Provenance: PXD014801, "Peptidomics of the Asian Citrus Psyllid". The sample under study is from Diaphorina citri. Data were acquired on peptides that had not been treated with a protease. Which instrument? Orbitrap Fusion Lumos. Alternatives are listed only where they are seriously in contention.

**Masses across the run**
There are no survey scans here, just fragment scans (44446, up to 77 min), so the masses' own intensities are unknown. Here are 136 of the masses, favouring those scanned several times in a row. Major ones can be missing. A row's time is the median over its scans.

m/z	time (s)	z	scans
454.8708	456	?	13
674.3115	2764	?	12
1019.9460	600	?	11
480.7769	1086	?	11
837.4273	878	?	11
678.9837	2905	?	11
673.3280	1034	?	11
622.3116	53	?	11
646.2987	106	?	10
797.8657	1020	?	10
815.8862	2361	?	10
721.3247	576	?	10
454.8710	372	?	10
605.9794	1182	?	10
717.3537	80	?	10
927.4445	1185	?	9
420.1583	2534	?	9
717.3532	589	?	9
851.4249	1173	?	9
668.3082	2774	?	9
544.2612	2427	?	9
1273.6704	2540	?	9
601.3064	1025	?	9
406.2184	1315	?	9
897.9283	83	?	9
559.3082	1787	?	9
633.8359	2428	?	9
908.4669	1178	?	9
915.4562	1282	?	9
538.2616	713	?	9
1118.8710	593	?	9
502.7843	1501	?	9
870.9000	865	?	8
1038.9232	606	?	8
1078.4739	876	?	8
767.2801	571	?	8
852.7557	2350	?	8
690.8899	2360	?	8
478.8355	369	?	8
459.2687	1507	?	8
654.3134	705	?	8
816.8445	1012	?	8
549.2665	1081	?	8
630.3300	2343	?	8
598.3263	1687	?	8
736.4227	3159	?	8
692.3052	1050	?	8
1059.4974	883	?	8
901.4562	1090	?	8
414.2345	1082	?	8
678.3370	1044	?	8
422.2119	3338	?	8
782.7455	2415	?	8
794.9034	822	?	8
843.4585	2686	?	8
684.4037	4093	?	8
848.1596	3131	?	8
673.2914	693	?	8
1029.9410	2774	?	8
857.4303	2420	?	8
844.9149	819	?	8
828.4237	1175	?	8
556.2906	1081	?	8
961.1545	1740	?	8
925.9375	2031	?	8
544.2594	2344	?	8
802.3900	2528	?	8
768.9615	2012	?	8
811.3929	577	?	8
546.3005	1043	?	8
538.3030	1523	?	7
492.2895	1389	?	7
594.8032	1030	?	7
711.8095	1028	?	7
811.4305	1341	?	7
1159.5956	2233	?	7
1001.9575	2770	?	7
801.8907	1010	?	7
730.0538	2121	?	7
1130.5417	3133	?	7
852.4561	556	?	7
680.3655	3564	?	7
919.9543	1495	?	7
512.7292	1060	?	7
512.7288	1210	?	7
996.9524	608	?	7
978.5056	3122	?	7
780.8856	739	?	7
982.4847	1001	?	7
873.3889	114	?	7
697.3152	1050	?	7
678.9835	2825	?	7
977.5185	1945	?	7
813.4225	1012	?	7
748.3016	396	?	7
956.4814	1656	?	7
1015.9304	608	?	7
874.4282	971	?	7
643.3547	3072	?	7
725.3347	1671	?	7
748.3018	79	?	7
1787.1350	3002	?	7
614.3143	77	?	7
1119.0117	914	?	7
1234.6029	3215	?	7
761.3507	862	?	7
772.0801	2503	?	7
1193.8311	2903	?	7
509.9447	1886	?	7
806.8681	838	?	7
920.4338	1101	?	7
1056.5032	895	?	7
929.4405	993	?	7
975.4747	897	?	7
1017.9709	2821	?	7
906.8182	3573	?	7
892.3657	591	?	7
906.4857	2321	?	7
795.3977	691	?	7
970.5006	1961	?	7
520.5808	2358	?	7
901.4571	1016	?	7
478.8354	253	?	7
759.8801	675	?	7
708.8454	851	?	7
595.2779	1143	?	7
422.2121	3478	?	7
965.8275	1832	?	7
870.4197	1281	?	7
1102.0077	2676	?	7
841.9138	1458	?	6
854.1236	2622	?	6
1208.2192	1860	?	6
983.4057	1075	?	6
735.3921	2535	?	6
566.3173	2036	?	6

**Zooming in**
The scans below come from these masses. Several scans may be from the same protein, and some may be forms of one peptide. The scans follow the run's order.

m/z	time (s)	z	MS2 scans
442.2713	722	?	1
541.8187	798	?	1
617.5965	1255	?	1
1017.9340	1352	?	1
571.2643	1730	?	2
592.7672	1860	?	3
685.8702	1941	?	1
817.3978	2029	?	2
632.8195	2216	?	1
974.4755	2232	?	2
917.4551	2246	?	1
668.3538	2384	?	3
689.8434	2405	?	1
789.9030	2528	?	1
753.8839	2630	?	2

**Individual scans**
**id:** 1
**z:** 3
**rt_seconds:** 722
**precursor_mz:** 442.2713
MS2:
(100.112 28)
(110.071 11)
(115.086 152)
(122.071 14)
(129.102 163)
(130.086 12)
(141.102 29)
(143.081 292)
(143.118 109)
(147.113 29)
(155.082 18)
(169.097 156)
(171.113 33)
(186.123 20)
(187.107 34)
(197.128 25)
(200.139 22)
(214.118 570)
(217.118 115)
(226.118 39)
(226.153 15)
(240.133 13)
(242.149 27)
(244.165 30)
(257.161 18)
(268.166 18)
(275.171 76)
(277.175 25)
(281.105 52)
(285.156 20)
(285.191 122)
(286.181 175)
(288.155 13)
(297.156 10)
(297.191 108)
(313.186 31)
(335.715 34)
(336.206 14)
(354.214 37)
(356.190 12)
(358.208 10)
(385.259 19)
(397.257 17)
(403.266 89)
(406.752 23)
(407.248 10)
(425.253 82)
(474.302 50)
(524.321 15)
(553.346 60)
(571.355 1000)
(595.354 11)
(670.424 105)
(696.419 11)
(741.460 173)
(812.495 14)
Candidate sequences:
* KGAKGAAAAPVKGAK (confidence 99%)
Ion assignments: [(147.113, "y1"), (275.171, "y3"), (403.266, "y4"), (670.424, "y7"), (335.715, "y7++"), (741.460, "y8"), (812.495, "y9"), (406.752, "y9++"), (186.123, "b2"), (257.161, "b3"), (385.259, "b4"), (129.102, "y1-H2O"), (130.086, "y1-NH3"), (200.139, "y2-H2O"), (169.097, "b2-NH3"), (240.133, "b3-NH3"), (425.253, "b5-NH3")]

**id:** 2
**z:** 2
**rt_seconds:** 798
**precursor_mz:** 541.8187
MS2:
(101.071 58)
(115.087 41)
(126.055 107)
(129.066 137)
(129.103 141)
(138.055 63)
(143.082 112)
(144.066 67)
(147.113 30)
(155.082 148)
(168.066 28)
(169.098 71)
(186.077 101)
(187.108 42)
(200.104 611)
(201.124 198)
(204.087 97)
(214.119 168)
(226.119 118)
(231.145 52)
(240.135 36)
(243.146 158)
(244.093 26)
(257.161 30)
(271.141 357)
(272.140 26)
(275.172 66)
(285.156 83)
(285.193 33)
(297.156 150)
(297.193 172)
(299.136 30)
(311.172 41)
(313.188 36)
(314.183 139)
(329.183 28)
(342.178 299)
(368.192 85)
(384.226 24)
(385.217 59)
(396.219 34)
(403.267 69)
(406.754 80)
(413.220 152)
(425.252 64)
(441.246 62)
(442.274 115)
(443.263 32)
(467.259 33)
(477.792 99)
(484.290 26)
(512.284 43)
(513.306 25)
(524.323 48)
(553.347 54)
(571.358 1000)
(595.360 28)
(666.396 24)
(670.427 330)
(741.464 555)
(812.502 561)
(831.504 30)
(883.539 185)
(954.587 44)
Candidate sequences:
* GAAAAAVPAKGAK (confidence 99%)
Ion assignments: [(147.113, "y1"), (275.172, "y3"), (403.267, "y4"), (571.358, "y6"), (670.427, "y7"), (741.464, "y8"), (812.502, "y9"), (406.754, "y9++"), (883.539, "y10"), (442.274, "y10++"), (477.792, "y11++"), (513.306, "y12++"), (129.066, "b2"), (200.104, "b3"), (271.141, "b4"), (342.178, "b5"), (512.284, "b7"), (129.103, "y1-H2O"), (201.124, "y2-NH3"), (257.161, "y3-H2O"), (101.071, "a2"), (243.146, "a4"), (314.183, "a5"), (484.290, "a7"), (115.087, "internal-AA-CO"), (143.082, "internal-AA"), (169.098, "internal-PA"), (214.119, "internal-AAA"), (285.156, "internal-AAAA"), (297.193, "internal-PAK"), (313.188, "internal-AAAV"), (425.252, "internal-PAKGA")]

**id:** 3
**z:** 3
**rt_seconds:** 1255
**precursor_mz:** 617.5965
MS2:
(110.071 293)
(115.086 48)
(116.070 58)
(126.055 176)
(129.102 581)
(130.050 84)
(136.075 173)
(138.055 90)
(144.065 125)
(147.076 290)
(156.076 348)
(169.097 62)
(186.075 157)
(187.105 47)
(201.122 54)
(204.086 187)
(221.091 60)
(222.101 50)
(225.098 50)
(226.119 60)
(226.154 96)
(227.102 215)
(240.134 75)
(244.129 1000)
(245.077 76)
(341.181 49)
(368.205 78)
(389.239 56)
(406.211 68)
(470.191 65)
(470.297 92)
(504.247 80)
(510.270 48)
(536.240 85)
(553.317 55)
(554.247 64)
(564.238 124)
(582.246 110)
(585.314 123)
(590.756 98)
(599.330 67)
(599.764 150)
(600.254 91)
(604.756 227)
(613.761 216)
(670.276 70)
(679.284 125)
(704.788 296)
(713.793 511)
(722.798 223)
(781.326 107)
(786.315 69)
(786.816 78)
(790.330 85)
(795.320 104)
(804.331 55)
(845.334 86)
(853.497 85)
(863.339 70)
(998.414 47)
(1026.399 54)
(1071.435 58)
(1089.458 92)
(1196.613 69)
Candidate sequences:
* EDLSHPSHADHMSYPQ (confidence 99%)
Ion assignments: [(147.076, "y1"), (244.129, "y2"), (536.240, "y14+++"), (245.077, "b2"), (582.246, "b5"), (1089.458, "b10"), (613.761, "b11++"), (679.284, "b12++"), (722.798, "b13++"), (804.331, "b14++"), (130.050, "y1-NH3"), (226.119, "y2-H2O"), (227.102, "y2-NH3"), (564.238, "b5-H2O"), (604.756, "b11-H2O++"), (670.276, "b12-H2O++"), (713.793, "b13-H2O++"), (795.320, "b14-H2O++"), (201.122, "internal-LS"), (225.098, "internal-SH"), (110.071, "immonium H"), (136.075, "immonium Y")]

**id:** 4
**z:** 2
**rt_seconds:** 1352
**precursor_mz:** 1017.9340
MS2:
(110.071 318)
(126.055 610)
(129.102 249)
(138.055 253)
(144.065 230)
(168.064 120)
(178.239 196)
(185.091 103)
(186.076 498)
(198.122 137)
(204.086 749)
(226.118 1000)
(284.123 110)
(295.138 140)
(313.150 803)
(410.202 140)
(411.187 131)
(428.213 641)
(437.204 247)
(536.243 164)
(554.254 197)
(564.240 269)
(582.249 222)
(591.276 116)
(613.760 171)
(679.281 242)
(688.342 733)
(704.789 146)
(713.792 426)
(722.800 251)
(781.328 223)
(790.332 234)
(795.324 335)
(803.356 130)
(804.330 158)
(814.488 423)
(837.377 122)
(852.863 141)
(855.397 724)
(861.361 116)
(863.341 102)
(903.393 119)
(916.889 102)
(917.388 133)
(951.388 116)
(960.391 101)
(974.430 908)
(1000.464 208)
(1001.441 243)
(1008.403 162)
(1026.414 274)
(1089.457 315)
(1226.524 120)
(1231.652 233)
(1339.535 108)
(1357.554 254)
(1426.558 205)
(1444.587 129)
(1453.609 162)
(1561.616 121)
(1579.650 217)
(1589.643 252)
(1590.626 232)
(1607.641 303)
Relative to scan 3, the neutral mass is about 184.09 Da heavier. Shared peaks include scan 3's b5, b10, b11++, b12++, b13++ and b14++. Shifted by that mass: that scan's y2 to 428.213 (y4 here).
Candidate sequences:
* EDLSHPSHADHMSYPQSP (confidence 99%)
Ion assignments: [(428.213, "y4"), (591.276, "y5"), (1453.609, "y13"), (582.249, "b5"), (903.393, "b8"), (974.430, "b9"), (1089.457, "b10"), (1226.524, "b11"), (613.760, "b11++"), (1357.554, "b12"), (679.281, "b12++"), (1444.587, "b13"), (722.800, "b13++"), (1607.641, "b14"), (804.330, "b14++"), (852.863, "b15++"), (916.889, "b16++"), (960.391, "b17++"), (185.091, "y2-H2O"), (313.150, "y3-H2O"), (410.202, "y4-H2O"), (411.187, "y4-NH3"), (564.240, "b5-H2O"), (1339.535, "b12-H2O"), (713.792, "b13-H2O++"), (1589.643, "b14-H2O"), (795.324, "b14-H2O++"), (951.388, "b17-H2O++"), (554.254, "a5"), (1579.650, "a14"), (198.122, "internal-PQ-CO"), (226.118, "internal-PQ"), (110.071, "immonium H"), (917.388, "b16++ 13C")]

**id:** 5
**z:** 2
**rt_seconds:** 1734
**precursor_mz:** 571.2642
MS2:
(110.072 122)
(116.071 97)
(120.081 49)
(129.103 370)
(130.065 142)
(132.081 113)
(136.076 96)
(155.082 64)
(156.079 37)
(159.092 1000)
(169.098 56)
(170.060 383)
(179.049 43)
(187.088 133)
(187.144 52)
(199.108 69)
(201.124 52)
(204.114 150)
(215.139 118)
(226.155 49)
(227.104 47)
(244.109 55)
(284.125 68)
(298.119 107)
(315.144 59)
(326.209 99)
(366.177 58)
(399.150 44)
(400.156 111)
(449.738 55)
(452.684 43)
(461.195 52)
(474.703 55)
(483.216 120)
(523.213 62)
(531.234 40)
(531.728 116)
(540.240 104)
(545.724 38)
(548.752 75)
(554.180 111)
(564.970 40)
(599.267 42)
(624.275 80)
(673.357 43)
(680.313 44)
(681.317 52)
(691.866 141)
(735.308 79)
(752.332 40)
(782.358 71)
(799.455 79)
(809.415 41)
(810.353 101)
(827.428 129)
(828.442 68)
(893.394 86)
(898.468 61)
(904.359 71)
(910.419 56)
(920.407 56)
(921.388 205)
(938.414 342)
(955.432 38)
Candidate sequences:
* WQDLHSNGW-(amid) (confidence 80%)
* anything else (confidence 20%)
Ion assignments: [(204.114, "y1"), (599.267, "y5"), (955.432, "y8"), (315.144, "b2"), (680.313, "b5"), (938.414, "b8"), (810.353, "y7-NH3"), (298.119, "b2-NH3"), (920.407, "b8-H2O"), (921.388, "b8-NH3"), (461.195, "b8-NH3++"), (910.419, "a8"), (366.177, "internal-DLH"), (110.072, "immonium H"), (159.092, "immonium W")]

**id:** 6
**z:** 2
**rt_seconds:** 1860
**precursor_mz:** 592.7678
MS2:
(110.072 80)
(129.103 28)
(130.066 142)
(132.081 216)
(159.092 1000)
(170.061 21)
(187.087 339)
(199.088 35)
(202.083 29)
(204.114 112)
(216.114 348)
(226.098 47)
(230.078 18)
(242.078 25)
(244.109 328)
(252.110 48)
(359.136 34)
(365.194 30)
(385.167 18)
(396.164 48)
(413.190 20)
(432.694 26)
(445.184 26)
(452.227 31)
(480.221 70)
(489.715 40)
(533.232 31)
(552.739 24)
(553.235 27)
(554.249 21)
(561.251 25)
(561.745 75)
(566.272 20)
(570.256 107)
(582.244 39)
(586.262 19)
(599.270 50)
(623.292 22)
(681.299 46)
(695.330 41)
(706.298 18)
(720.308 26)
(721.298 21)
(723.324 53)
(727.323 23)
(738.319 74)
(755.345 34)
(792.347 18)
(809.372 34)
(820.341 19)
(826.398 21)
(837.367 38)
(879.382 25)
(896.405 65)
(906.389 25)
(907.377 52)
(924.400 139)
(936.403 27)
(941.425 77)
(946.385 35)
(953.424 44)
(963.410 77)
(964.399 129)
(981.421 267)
Candidate sequences:
* GWDNLHNSGW-(amid) (confidence 98%)
Ion assignments: [(204.114, "y1"), (599.270, "y5"), (826.398, "y7"), (941.425, "y8"), (244.109, "b2"), (359.136, "b3"), (586.262, "b5"), (723.324, "b6"), (837.367, "b7"), (924.400, "b8"), (981.421, "b9"), (445.184, "y4-NH3"), (582.244, "y5-NH3"), (695.330, "y6-NH3"), (809.372, "y7-NH3"), (226.098, "b2-H2O"), (706.298, "b6-NH3"), (820.341, "b7-NH3"), (906.389, "b8-H2O"), (907.377, "b8-NH3"), (963.410, "b9-H2O"), (964.399, "b9-NH3"), (216.114, "a2"), (896.405, "a8"), (953.424, "a9"), (202.083, "internal-NS"), (230.078, "internal-DN"), (252.110, "internal-HN"), (365.194, "internal-NLH"), (396.164, "internal-HNSG"), (452.227, "internal-LHNS"), (480.221, "internal-DNLH"), (110.072, "immonium H"), (159.092, "immonium W")]

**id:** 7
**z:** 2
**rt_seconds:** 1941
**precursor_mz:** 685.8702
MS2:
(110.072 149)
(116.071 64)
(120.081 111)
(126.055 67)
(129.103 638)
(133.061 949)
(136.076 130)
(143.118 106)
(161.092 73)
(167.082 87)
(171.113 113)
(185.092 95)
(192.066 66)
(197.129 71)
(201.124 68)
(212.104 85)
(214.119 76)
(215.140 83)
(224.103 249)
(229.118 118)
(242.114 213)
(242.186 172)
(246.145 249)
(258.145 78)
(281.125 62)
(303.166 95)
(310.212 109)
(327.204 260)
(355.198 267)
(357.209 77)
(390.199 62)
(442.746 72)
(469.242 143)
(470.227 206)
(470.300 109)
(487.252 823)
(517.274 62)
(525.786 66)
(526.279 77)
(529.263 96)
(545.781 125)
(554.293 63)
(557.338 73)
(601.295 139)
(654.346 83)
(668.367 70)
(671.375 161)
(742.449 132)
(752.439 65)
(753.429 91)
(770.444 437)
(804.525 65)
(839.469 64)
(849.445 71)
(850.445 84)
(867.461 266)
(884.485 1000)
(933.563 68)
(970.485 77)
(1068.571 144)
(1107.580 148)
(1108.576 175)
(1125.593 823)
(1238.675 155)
Candidate sequences:
* KLDLSNVNPSGLN (confidence 99%)
Ion assignments: [(133.061, "y1"), (246.145, "y2"), (303.166, "y3"), (390.199, "y4"), (487.252, "y5"), (601.295, "y6"), (242.186, "b2"), (470.300, "b4"), (671.375, "b6"), (770.444, "b7"), (884.485, "b8"), (442.746, "b8++"), (1068.571, "b10"), (1125.593, "b11"), (1238.675, "b12"), (229.118, "y2-NH3"), (469.242, "y5-H2O"), (470.227, "y5-NH3"), (654.346, "b6-NH3"), (752.439, "b7-H2O"), (867.461, "b8-NH3"), (525.786, "b10-H2O++"), (526.279, "b10-NH3++"), (1107.580, "b11-H2O"), (554.293, "b11-H2O++"), (742.449, "a7"), (143.118, "internal-GL-CO"), (167.082, "internal-PS-H2O"), (171.113, "internal-GL"), (185.092, "internal-PS"), (201.124, "internal-LS"), (212.104, "internal-NP"), (214.119, "internal-NV"), (224.103, "internal-PSG-H2O"), (242.114, "internal-PSG"), (258.145, "internal-SGL"), (355.198, "internal-PSGL"), (1108.576, "b11-H2O 13C")]

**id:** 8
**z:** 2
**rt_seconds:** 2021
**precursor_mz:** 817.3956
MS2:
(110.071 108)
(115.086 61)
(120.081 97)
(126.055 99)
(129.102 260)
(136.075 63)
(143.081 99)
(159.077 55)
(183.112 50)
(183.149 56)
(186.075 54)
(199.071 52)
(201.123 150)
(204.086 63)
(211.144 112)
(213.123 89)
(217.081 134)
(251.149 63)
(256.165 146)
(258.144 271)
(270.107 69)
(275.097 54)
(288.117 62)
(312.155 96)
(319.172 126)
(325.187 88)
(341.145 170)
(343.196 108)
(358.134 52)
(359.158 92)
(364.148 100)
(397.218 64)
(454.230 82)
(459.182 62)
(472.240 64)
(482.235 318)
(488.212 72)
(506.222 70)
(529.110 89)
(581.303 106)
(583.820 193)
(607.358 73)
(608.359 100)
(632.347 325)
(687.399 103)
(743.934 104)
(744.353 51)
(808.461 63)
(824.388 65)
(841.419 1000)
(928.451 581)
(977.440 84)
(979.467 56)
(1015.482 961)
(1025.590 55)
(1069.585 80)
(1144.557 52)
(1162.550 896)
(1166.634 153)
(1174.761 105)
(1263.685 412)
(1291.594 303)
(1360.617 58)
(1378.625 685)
Candidate sequences:
* AAISEFSSPYVYSRG (confidence 99%)
Ion assignments: [(319.172, "y3"), (482.235, "y4"), (581.303, "y5"), (841.419, "y7"), (928.451, "y8"), (1015.482, "y9"), (1162.550, "y10"), (1291.594, "y11"), (1378.625, "y12"), (143.081, "b2"), (256.165, "b3"), (343.196, "b4"), (472.240, "b5"), (824.388, "y7-NH3"), (1360.617, "y12-H2O"), (325.187, "b4-H2O"), (454.230, "b5-H2O"), (115.086, "a2"), (183.112, "internal-IS-H2O"), (199.071, "internal-SE-H2O"), (201.123, "internal-IS"), (217.081, "internal-SE"), (364.148, "internal-SEF"), (120.081, "immonium F"), (136.075, "immonium Y")]

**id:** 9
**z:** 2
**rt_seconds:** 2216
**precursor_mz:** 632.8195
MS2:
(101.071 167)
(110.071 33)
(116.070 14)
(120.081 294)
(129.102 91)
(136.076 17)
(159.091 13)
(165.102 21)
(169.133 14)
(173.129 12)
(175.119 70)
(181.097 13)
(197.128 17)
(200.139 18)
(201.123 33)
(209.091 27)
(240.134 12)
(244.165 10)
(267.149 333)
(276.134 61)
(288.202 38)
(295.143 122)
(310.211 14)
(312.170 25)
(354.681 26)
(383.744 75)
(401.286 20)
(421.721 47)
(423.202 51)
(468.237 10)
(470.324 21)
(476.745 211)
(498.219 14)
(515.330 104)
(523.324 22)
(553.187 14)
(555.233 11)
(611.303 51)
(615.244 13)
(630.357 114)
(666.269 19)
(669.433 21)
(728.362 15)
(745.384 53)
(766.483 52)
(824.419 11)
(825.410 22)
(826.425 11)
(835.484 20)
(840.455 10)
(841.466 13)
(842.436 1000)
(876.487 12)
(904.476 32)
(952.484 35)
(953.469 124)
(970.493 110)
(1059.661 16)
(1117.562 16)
Candidate sequences:
* FFQPDDNLLR (confidence 99%)
Ion assignments: [(175.119, "y1"), (288.202, "y2"), (401.286, "y3"), (515.330, "y4"), (630.357, "y5"), (745.384, "y6"), (842.436, "y7"), (421.721, "y7++"), (970.493, "y8"), (1117.562, "y9"), (295.143, "b2"), (423.202, "b3"), (728.362, "y6-NH3"), (824.419, "y7-H2O"), (825.410, "y7-NH3"), (952.484, "y8-H2O"), (953.469, "y8-NH3"), (476.745, "y8-H2O++"), (267.149, "a2"), (276.134, "internal-FQ"), (101.071, "immonium Q"), (120.081, "immonium F")]

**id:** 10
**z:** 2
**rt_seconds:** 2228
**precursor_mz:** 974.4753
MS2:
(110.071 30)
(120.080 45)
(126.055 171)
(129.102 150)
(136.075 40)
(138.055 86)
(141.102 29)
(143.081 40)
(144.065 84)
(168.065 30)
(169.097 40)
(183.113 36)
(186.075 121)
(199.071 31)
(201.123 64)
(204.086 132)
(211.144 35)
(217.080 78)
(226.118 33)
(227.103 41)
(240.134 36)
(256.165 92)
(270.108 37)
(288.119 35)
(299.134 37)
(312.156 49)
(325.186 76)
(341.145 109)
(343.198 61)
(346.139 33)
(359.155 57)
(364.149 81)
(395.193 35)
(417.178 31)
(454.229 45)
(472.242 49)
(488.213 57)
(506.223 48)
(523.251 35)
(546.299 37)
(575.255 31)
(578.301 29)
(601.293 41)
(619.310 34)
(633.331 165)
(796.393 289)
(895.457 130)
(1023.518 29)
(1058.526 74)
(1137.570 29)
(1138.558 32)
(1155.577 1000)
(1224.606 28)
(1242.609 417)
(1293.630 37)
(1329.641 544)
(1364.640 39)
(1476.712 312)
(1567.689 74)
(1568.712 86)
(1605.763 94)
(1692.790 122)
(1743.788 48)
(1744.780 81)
Against scan 8, this peptide measures about 314.16 Da heavier. Shared peaks include that scan's b2, b3, b4 and b5. Shifted by that mass: that scan's y3 to 633.331 (y7 here), y4 to 796.393 (y8 here), y5 to 895.457 (y9 here), y7 to 1155.577 (y11 here), y8 to 1242.609 (y12 here).
Candidate sequences:
* AAISEFSSPYVYSRGLSGG (confidence 99%)
Ion assignments: [(546.299, "y6"), (633.331, "y7"), (796.393, "y8"), (895.457, "y9"), (1058.526, "y10"), (1155.577, "y11"), (1242.609, "y12"), (1329.641, "y13"), (1476.712, "y14"), (1605.763, "y15"), (1692.790, "y16"), (143.081, "b2"), (256.165, "b3"), (343.198, "b4"), (472.242, "b5"), (619.310, "b6"), (1137.570, "y11-H2O"), (1138.558, "y11-NH3"), (1224.606, "y12-H2O"), (325.186, "b4-H2O"), (454.229, "b5-H2O"), (601.293, "b6-H2O"), (183.113, "internal-IS-H2O"), (199.071, "internal-SE-H2O"), (201.123, "internal-IS"), (217.080, "internal-SE"), (346.139, "internal-SEF-H2O"), (364.149, "internal-SEF"), (523.251, "internal-PYVY"), (120.080, "immonium F"), (136.075, "immonium Y")]

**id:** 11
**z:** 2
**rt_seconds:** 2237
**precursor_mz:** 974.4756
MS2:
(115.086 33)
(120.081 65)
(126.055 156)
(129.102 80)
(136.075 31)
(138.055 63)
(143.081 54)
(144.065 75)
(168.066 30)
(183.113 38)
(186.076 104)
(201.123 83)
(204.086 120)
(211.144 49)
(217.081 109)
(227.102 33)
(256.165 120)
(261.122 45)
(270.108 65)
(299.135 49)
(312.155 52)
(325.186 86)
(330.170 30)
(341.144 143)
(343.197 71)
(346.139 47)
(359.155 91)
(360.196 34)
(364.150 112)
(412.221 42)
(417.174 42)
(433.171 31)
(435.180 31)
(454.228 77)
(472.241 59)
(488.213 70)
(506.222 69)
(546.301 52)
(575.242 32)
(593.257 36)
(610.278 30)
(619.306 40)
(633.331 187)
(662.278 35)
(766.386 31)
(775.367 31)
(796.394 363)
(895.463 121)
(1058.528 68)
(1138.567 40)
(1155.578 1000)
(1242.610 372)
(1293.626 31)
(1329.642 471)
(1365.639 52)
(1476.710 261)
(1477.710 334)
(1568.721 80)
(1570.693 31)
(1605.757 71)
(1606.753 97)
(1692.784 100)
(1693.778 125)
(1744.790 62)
The same precursor as scan 10 and at about the same time. The peaks in common include scan 10's y9, y10, y11, y12, y13, y14, y15 and y16.
Candidate sequences:
* AAISEFSSPYVYSRGLSGG (confidence 99%)
Ion assignments: [(546.301, "y6"), (633.331, "y7"), (796.394, "y8"), (895.463, "y9"), (1058.528, "y10"), (1155.578, "y11"), (1242.610, "y12"), (1329.642, "y13"), (1476.710, "y14"), (1605.757, "y15"), (1692.784, "y16"), (143.081, "b2"), (256.165, "b3"), (343.197, "b4"), (472.241, "b5"), (619.306, "b6"), (325.186, "b4-H2O"), (454.228, "b5-H2O"), (775.367, "b8-H2O"), (115.086, "a2"), (183.113, "internal-IS-H2O"), (201.123, "internal-IS"), (217.081, "internal-SE"), (261.122, "internal-PY"), (346.139, "internal-SEF-H2O"), (364.150, "internal-SEF"), (766.386, "internal-PYVYSR"), (120.081, "immonium F"), (136.075, "immonium Y"), (1477.710, "y14 13C"), (1606.753, "y15 13C"), (1693.778, "y16 13C")]

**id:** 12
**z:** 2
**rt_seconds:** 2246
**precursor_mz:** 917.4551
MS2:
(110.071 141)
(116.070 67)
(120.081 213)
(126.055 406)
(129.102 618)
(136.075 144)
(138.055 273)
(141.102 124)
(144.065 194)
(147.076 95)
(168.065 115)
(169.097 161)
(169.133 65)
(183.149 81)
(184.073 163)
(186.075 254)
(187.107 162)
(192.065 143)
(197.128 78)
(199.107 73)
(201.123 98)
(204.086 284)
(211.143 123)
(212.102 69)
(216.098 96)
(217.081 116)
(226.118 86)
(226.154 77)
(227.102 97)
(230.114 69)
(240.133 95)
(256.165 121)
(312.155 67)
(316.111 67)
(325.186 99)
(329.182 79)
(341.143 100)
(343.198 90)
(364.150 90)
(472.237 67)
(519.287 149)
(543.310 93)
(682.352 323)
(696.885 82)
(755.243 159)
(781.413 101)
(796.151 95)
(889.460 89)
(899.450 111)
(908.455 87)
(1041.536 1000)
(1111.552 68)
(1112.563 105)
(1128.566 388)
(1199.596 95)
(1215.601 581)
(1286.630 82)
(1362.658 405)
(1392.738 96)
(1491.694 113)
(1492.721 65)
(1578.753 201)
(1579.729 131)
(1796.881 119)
Against scan 10, this peptide measures about 114.04 Da lighter. Recurring here: scan 10's b3, b4 and b5. Moved by the same mass: that scan's y7 to 519.287 (y5 here), y8 to 682.352 (y6 here), y9 to 781.413 (y7 here), y11 to 1041.536 (y9 here), y12 to 1128.566 (y10 here).
Candidate sequences:
* AAISEFSSPYVYSRGLS (confidence 99%)
Ion assignments: [(519.287, "y5"), (682.352, "y6"), (781.413, "y7"), (1041.536, "y9"), (1128.566, "y10"), (1215.601, "y11"), (1362.658, "y12"), (1491.694, "y13"), (1578.753, "y14"), (256.165, "b3"), (343.198, "b4"), (472.237, "b5"), (201.123, "y2-H2O"), (1111.552, "y10-NH3"), (325.186, "b4-H2O"), (908.455, "p-H2O++"), (217.081, "internal-SE"), (364.150, "internal-SEF"), (120.081, "immonium F"), (136.075, "immonium Y")]

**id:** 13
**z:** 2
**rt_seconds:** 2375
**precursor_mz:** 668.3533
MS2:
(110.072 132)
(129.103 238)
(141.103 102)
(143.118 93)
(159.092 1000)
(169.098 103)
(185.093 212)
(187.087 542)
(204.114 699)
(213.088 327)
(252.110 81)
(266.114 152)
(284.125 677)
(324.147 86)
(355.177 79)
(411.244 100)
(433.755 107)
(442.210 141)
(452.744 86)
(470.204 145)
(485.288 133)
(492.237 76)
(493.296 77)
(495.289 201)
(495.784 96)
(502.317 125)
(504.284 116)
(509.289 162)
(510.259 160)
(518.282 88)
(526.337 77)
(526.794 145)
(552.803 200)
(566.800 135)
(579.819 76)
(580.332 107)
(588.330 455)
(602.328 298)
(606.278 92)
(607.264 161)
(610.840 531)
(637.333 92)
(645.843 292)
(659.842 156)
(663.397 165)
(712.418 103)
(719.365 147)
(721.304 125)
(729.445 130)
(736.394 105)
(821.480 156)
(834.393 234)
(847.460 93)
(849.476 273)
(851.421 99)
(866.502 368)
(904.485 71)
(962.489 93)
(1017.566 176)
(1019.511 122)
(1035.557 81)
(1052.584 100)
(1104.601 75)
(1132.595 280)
Candidate sequences:
* DPAWHNLKGLW-(amid) (confidence 99%)
Ion assignments: [(204.114, "y1"), (502.317, "y4"), (729.445, "y6"), (866.502, "y7"), (433.755, "y7++"), (1052.584, "y8"), (526.794, "y8++"), (610.840, "y10++"), (213.088, "b2"), (284.125, "b3"), (470.204, "b4"), (607.264, "b5"), (721.304, "b6"), (834.393, "b7"), (962.489, "b8"), (1019.511, "b9"), (510.259, "b9++"), (1132.595, "b10"), (566.800, "b10++"), (485.288, "y4-NH3"), (712.418, "y6-NH3"), (849.476, "y7-NH3"), (1035.557, "y8-NH3"), (518.282, "y8-NH3++"), (602.328, "y10-NH3++"), (266.114, "b3-H2O"), (185.093, "a2"), (442.210, "a4"), (1104.601, "a10"), (659.842, "p-NH3++"), (141.103, "internal-PA-CO"), (169.098, "internal-PA"), (252.110, "internal-HN"), (324.147, "internal-WH"), (355.177, "internal-PAW"), (492.237, "internal-PAWH"), (606.278, "internal-PAWHN"), (719.365, "internal-PAWHNL"), (110.072, "immonium H"), (159.092, "immonium W")]

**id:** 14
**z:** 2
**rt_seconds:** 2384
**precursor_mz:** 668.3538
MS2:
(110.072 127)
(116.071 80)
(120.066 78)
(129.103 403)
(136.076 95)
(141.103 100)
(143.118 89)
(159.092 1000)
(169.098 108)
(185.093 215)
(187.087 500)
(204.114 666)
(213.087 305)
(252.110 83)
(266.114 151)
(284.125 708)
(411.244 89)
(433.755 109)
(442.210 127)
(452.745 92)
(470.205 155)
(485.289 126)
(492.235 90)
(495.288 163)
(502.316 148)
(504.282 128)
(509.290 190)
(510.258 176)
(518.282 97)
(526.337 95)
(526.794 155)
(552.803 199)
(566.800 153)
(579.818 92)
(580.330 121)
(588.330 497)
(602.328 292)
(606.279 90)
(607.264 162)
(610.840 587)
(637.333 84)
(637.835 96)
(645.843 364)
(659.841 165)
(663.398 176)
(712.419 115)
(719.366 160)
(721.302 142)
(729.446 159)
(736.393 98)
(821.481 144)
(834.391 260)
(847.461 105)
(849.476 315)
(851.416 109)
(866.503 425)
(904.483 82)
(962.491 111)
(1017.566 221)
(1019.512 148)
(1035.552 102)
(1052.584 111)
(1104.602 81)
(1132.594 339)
The same precursor as scan 13 and at about the same time. Recurring here: scan 13's y1, y4, y6, y7, y7++, y8, y8++ and y10++.
Candidate sequences:
* DPAWHNLKGLW-(amid) (confidence 99%)
Ion assignments: [(204.114, "y1"), (502.316, "y4"), (729.446, "y6"), (866.503, "y7"), (433.755, "y7++"), (1052.584, "y8"), (526.794, "y8++"), (610.840, "y10++"), (213.087, "b2"), (284.125, "b3"), (470.205, "b4"), (607.264, "b5"), (721.302, "b6"), (834.391, "b7"), (962.491, "b8"), (1019.512, "b9"), (510.258, "b9++"), (1132.594, "b10"), (566.800, "b10++"), (485.289, "y4-NH3"), (712.419, "y6-NH3"), (849.476, "y7-NH3"), (1035.552, "y8-NH3"), (518.282, "y8-NH3++"), (602.328, "y10-NH3++"), (266.114, "b3-H2O"), (185.093, "a2"), (442.210, "a4"), (1104.602, "a10"), (659.841, "p-NH3++"), (141.103, "internal-PA-CO"), (169.098, "internal-PA"), (252.110, "internal-HN"), (492.235, "internal-PAWH"), (606.279, "internal-PAWHN"), (719.366, "internal-PAWHNL"), (110.072, "immonium H"), (159.092, "immonium W")]

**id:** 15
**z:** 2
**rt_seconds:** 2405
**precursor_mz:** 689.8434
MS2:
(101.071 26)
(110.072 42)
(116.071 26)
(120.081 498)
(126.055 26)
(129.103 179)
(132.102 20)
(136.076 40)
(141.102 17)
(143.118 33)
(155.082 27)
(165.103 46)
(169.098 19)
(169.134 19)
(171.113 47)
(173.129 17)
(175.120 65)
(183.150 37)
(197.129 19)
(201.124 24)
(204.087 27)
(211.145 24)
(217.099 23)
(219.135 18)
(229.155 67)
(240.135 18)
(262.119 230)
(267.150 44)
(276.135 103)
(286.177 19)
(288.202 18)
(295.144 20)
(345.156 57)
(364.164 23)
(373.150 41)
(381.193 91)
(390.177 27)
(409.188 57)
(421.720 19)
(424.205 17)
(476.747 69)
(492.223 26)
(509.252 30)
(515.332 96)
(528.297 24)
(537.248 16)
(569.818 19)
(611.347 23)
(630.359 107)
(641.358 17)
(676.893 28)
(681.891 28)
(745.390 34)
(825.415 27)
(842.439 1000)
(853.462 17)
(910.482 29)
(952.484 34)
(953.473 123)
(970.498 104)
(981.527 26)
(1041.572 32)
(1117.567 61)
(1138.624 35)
Compared with scan 9, the neutral mass is about 114.05 Da heavier. The peaks in common include scan 9's y2, y4, y5, y6, y7, y7++, y8 and y9. Moved by the same mass: scan 9's b2 to 409.188 (b4 here), b3 to 537.248 (b5 here).
Candidate sequences:
* GGFFQPDDNLLR (confidence 99%)
Ion assignments: [(175.120, "y1"), (288.202, "y2"), (515.332, "y4"), (630.359, "y5"), (745.390, "y6"), (842.439, "y7"), (421.720, "y7++"), (970.498, "y8"), (1117.567, "y9"), (262.119, "b3"), (409.188, "b4"), (537.248, "b5"), (825.415, "y7-NH3"), (952.484, "y8-H2O"), (953.473, "y8-NH3"), (476.747, "y8-H2O++"), (381.193, "a4"), (509.252, "a5"), (267.150, "internal-FF-CO"), (276.135, "internal-FQ"), (295.144, "internal-FF"), (101.071, "immonium Q"), (120.081, "immonium F")]

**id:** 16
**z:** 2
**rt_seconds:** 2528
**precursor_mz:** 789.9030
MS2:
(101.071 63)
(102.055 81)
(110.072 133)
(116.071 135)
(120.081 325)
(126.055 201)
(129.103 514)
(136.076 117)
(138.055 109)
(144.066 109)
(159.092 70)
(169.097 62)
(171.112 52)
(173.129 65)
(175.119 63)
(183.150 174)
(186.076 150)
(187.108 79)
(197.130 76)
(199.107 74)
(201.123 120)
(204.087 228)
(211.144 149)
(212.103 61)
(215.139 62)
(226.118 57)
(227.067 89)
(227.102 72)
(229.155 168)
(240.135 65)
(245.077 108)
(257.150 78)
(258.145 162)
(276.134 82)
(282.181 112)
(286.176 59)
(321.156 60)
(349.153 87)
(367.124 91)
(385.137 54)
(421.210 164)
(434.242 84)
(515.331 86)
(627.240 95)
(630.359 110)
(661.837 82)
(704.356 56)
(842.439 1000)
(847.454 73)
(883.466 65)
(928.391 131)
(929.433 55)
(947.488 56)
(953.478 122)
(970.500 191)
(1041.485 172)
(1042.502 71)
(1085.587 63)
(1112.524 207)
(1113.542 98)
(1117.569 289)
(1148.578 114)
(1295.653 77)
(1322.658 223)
Relative to scan 15, this peptide measures about 200.12 Da heavier. The peaks in common include scan 15's y1, y4, y5, y7, y8 and y9.
Candidate sequences:
* LSGGFFQPDDNLLR (confidence 99%)
Ion assignments: [(175.119, "y1"), (515.331, "y4"), (630.359, "y5"), (842.439, "y7"), (970.500, "y8"), (1117.569, "y9"), (201.123, "b2"), (258.145, "b3"), (953.478, "y8-NH3"), (240.135, "b3-H2O"), (173.129, "a2"), (349.153, "internal-SGGF"), (101.071, "immonium Q"), (120.081, "immonium F")]

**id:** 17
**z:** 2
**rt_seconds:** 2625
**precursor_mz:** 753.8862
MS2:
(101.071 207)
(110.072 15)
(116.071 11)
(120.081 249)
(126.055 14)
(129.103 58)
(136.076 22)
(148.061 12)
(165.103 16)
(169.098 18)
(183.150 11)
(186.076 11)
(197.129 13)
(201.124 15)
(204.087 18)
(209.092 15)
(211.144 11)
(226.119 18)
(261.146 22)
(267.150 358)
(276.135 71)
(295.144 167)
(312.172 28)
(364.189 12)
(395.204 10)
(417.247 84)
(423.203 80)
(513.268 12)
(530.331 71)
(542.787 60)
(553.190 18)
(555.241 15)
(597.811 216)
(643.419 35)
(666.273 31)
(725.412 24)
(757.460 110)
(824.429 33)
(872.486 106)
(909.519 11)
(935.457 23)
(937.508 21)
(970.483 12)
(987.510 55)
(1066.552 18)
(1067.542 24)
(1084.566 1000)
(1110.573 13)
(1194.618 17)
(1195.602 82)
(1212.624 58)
Relative to scan 9, the neutral mass is about 242.13 Da heavier. The peaks in common include that scan's b2 and b3. Moved by the same mass: scan 9's y1 to 417.247 (y3 here), y2 to 530.331 (y4 here), y3 to 643.419 (y5 here), y4 to 757.460 (y6 here), y5 to 872.486 (y7 here).
Candidate sequences:
* FFQPDDNLLRLE (confidence 99%)
Ion assignments: [(148.061, "y1"), (261.146, "y2"), (417.247, "y3"), (530.331, "y4"), (643.419, "y5"), (757.460, "y6"), (872.486, "y7"), (987.510, "y8"), (1084.566, "y9"), (542.787, "y9++"), (1212.624, "y10"), (295.144, "b2"), (423.203, "b3"), (970.483, "y8-NH3"), (1066.552, "y9-H2O"), (1067.542, "y9-NH3"), (1194.618, "y10-H2O"), (1195.602, "y10-NH3"), (597.811, "y10-H2O++"), (267.150, "a2"), (395.204, "a3"), (226.119, "internal-QP"), (276.135, "internal-FQ"), (555.241, "internal-PDDNL"), (101.071, "immonium Q"), (120.081, "immonium F")]

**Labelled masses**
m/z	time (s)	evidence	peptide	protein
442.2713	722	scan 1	KGAKGAAAAPVKGAK	Small ribosomal subunit protein eS6 (A0A3Q0INC1)
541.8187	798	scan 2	GAAAAAVPAKGAK	Small ribosomal subunit protein eS6 (A0A3Q0INC1)
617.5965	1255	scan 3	EDLSHPSHADHMSYPQ	AstB (A0A2U9PFQ0)
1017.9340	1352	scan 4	EDLSHPSHADHMSYPQSP	AstB (A0A2U9PFQ0)
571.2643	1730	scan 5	WQDLHSNGW-(amid) (uncertain)	AstB (A0A2U9PFQ0), if the peptide is right
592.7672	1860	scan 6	GWDNLHNSGW-(amid)	AstB (A0A2U9PFQ0)
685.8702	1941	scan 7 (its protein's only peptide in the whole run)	KLDLSNVNPSGLN	Neuropeptide CCH1 (A0A2U9PFQ1) (rests on one peptide)
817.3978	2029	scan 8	AAISEFSSPYVYSRG	AstB (A0A2U9PFQ0)
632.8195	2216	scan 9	FFQPDDNLLR	AstB (A0A2U9PFQ0)
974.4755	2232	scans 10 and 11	AAISEFSSPYVYSRGLSGG	AstB (A0A2U9PFQ0)
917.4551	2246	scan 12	AAISEFSSPYVYSRGLS	AstB (A0A2U9PFQ0)
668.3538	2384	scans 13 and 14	DPAWHNLKGLW-(amid)	AstB (A0A2U9PFQ0)
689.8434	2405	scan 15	GGFFQPDDNLLR	AstB (A0A2U9PFQ0)
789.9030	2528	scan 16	LSGGFFQPDDNLLR	AstB (A0A2U9PFQ0)
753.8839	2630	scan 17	FFQPDDNLLRLE	AstB (A0A2U9PFQ0)

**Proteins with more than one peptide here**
- Scans 1 and 2: 2 peptides of Small ribosomal subunit protein eS6 (LOC103506970, A0A3Q0INC1). These scans cover residues 213-240 of its 290 residues.
- Scans 3, 4, 6, 8, 9, 10, 11, 12, 13, 14, 15, 16 and 17: 11 peptides of AstB (A0A2U9PFQ0). These scans cover residues 23-40, 106-115, 174-184 and 188-218 of its 218 residues. Scan 5 may belong here too.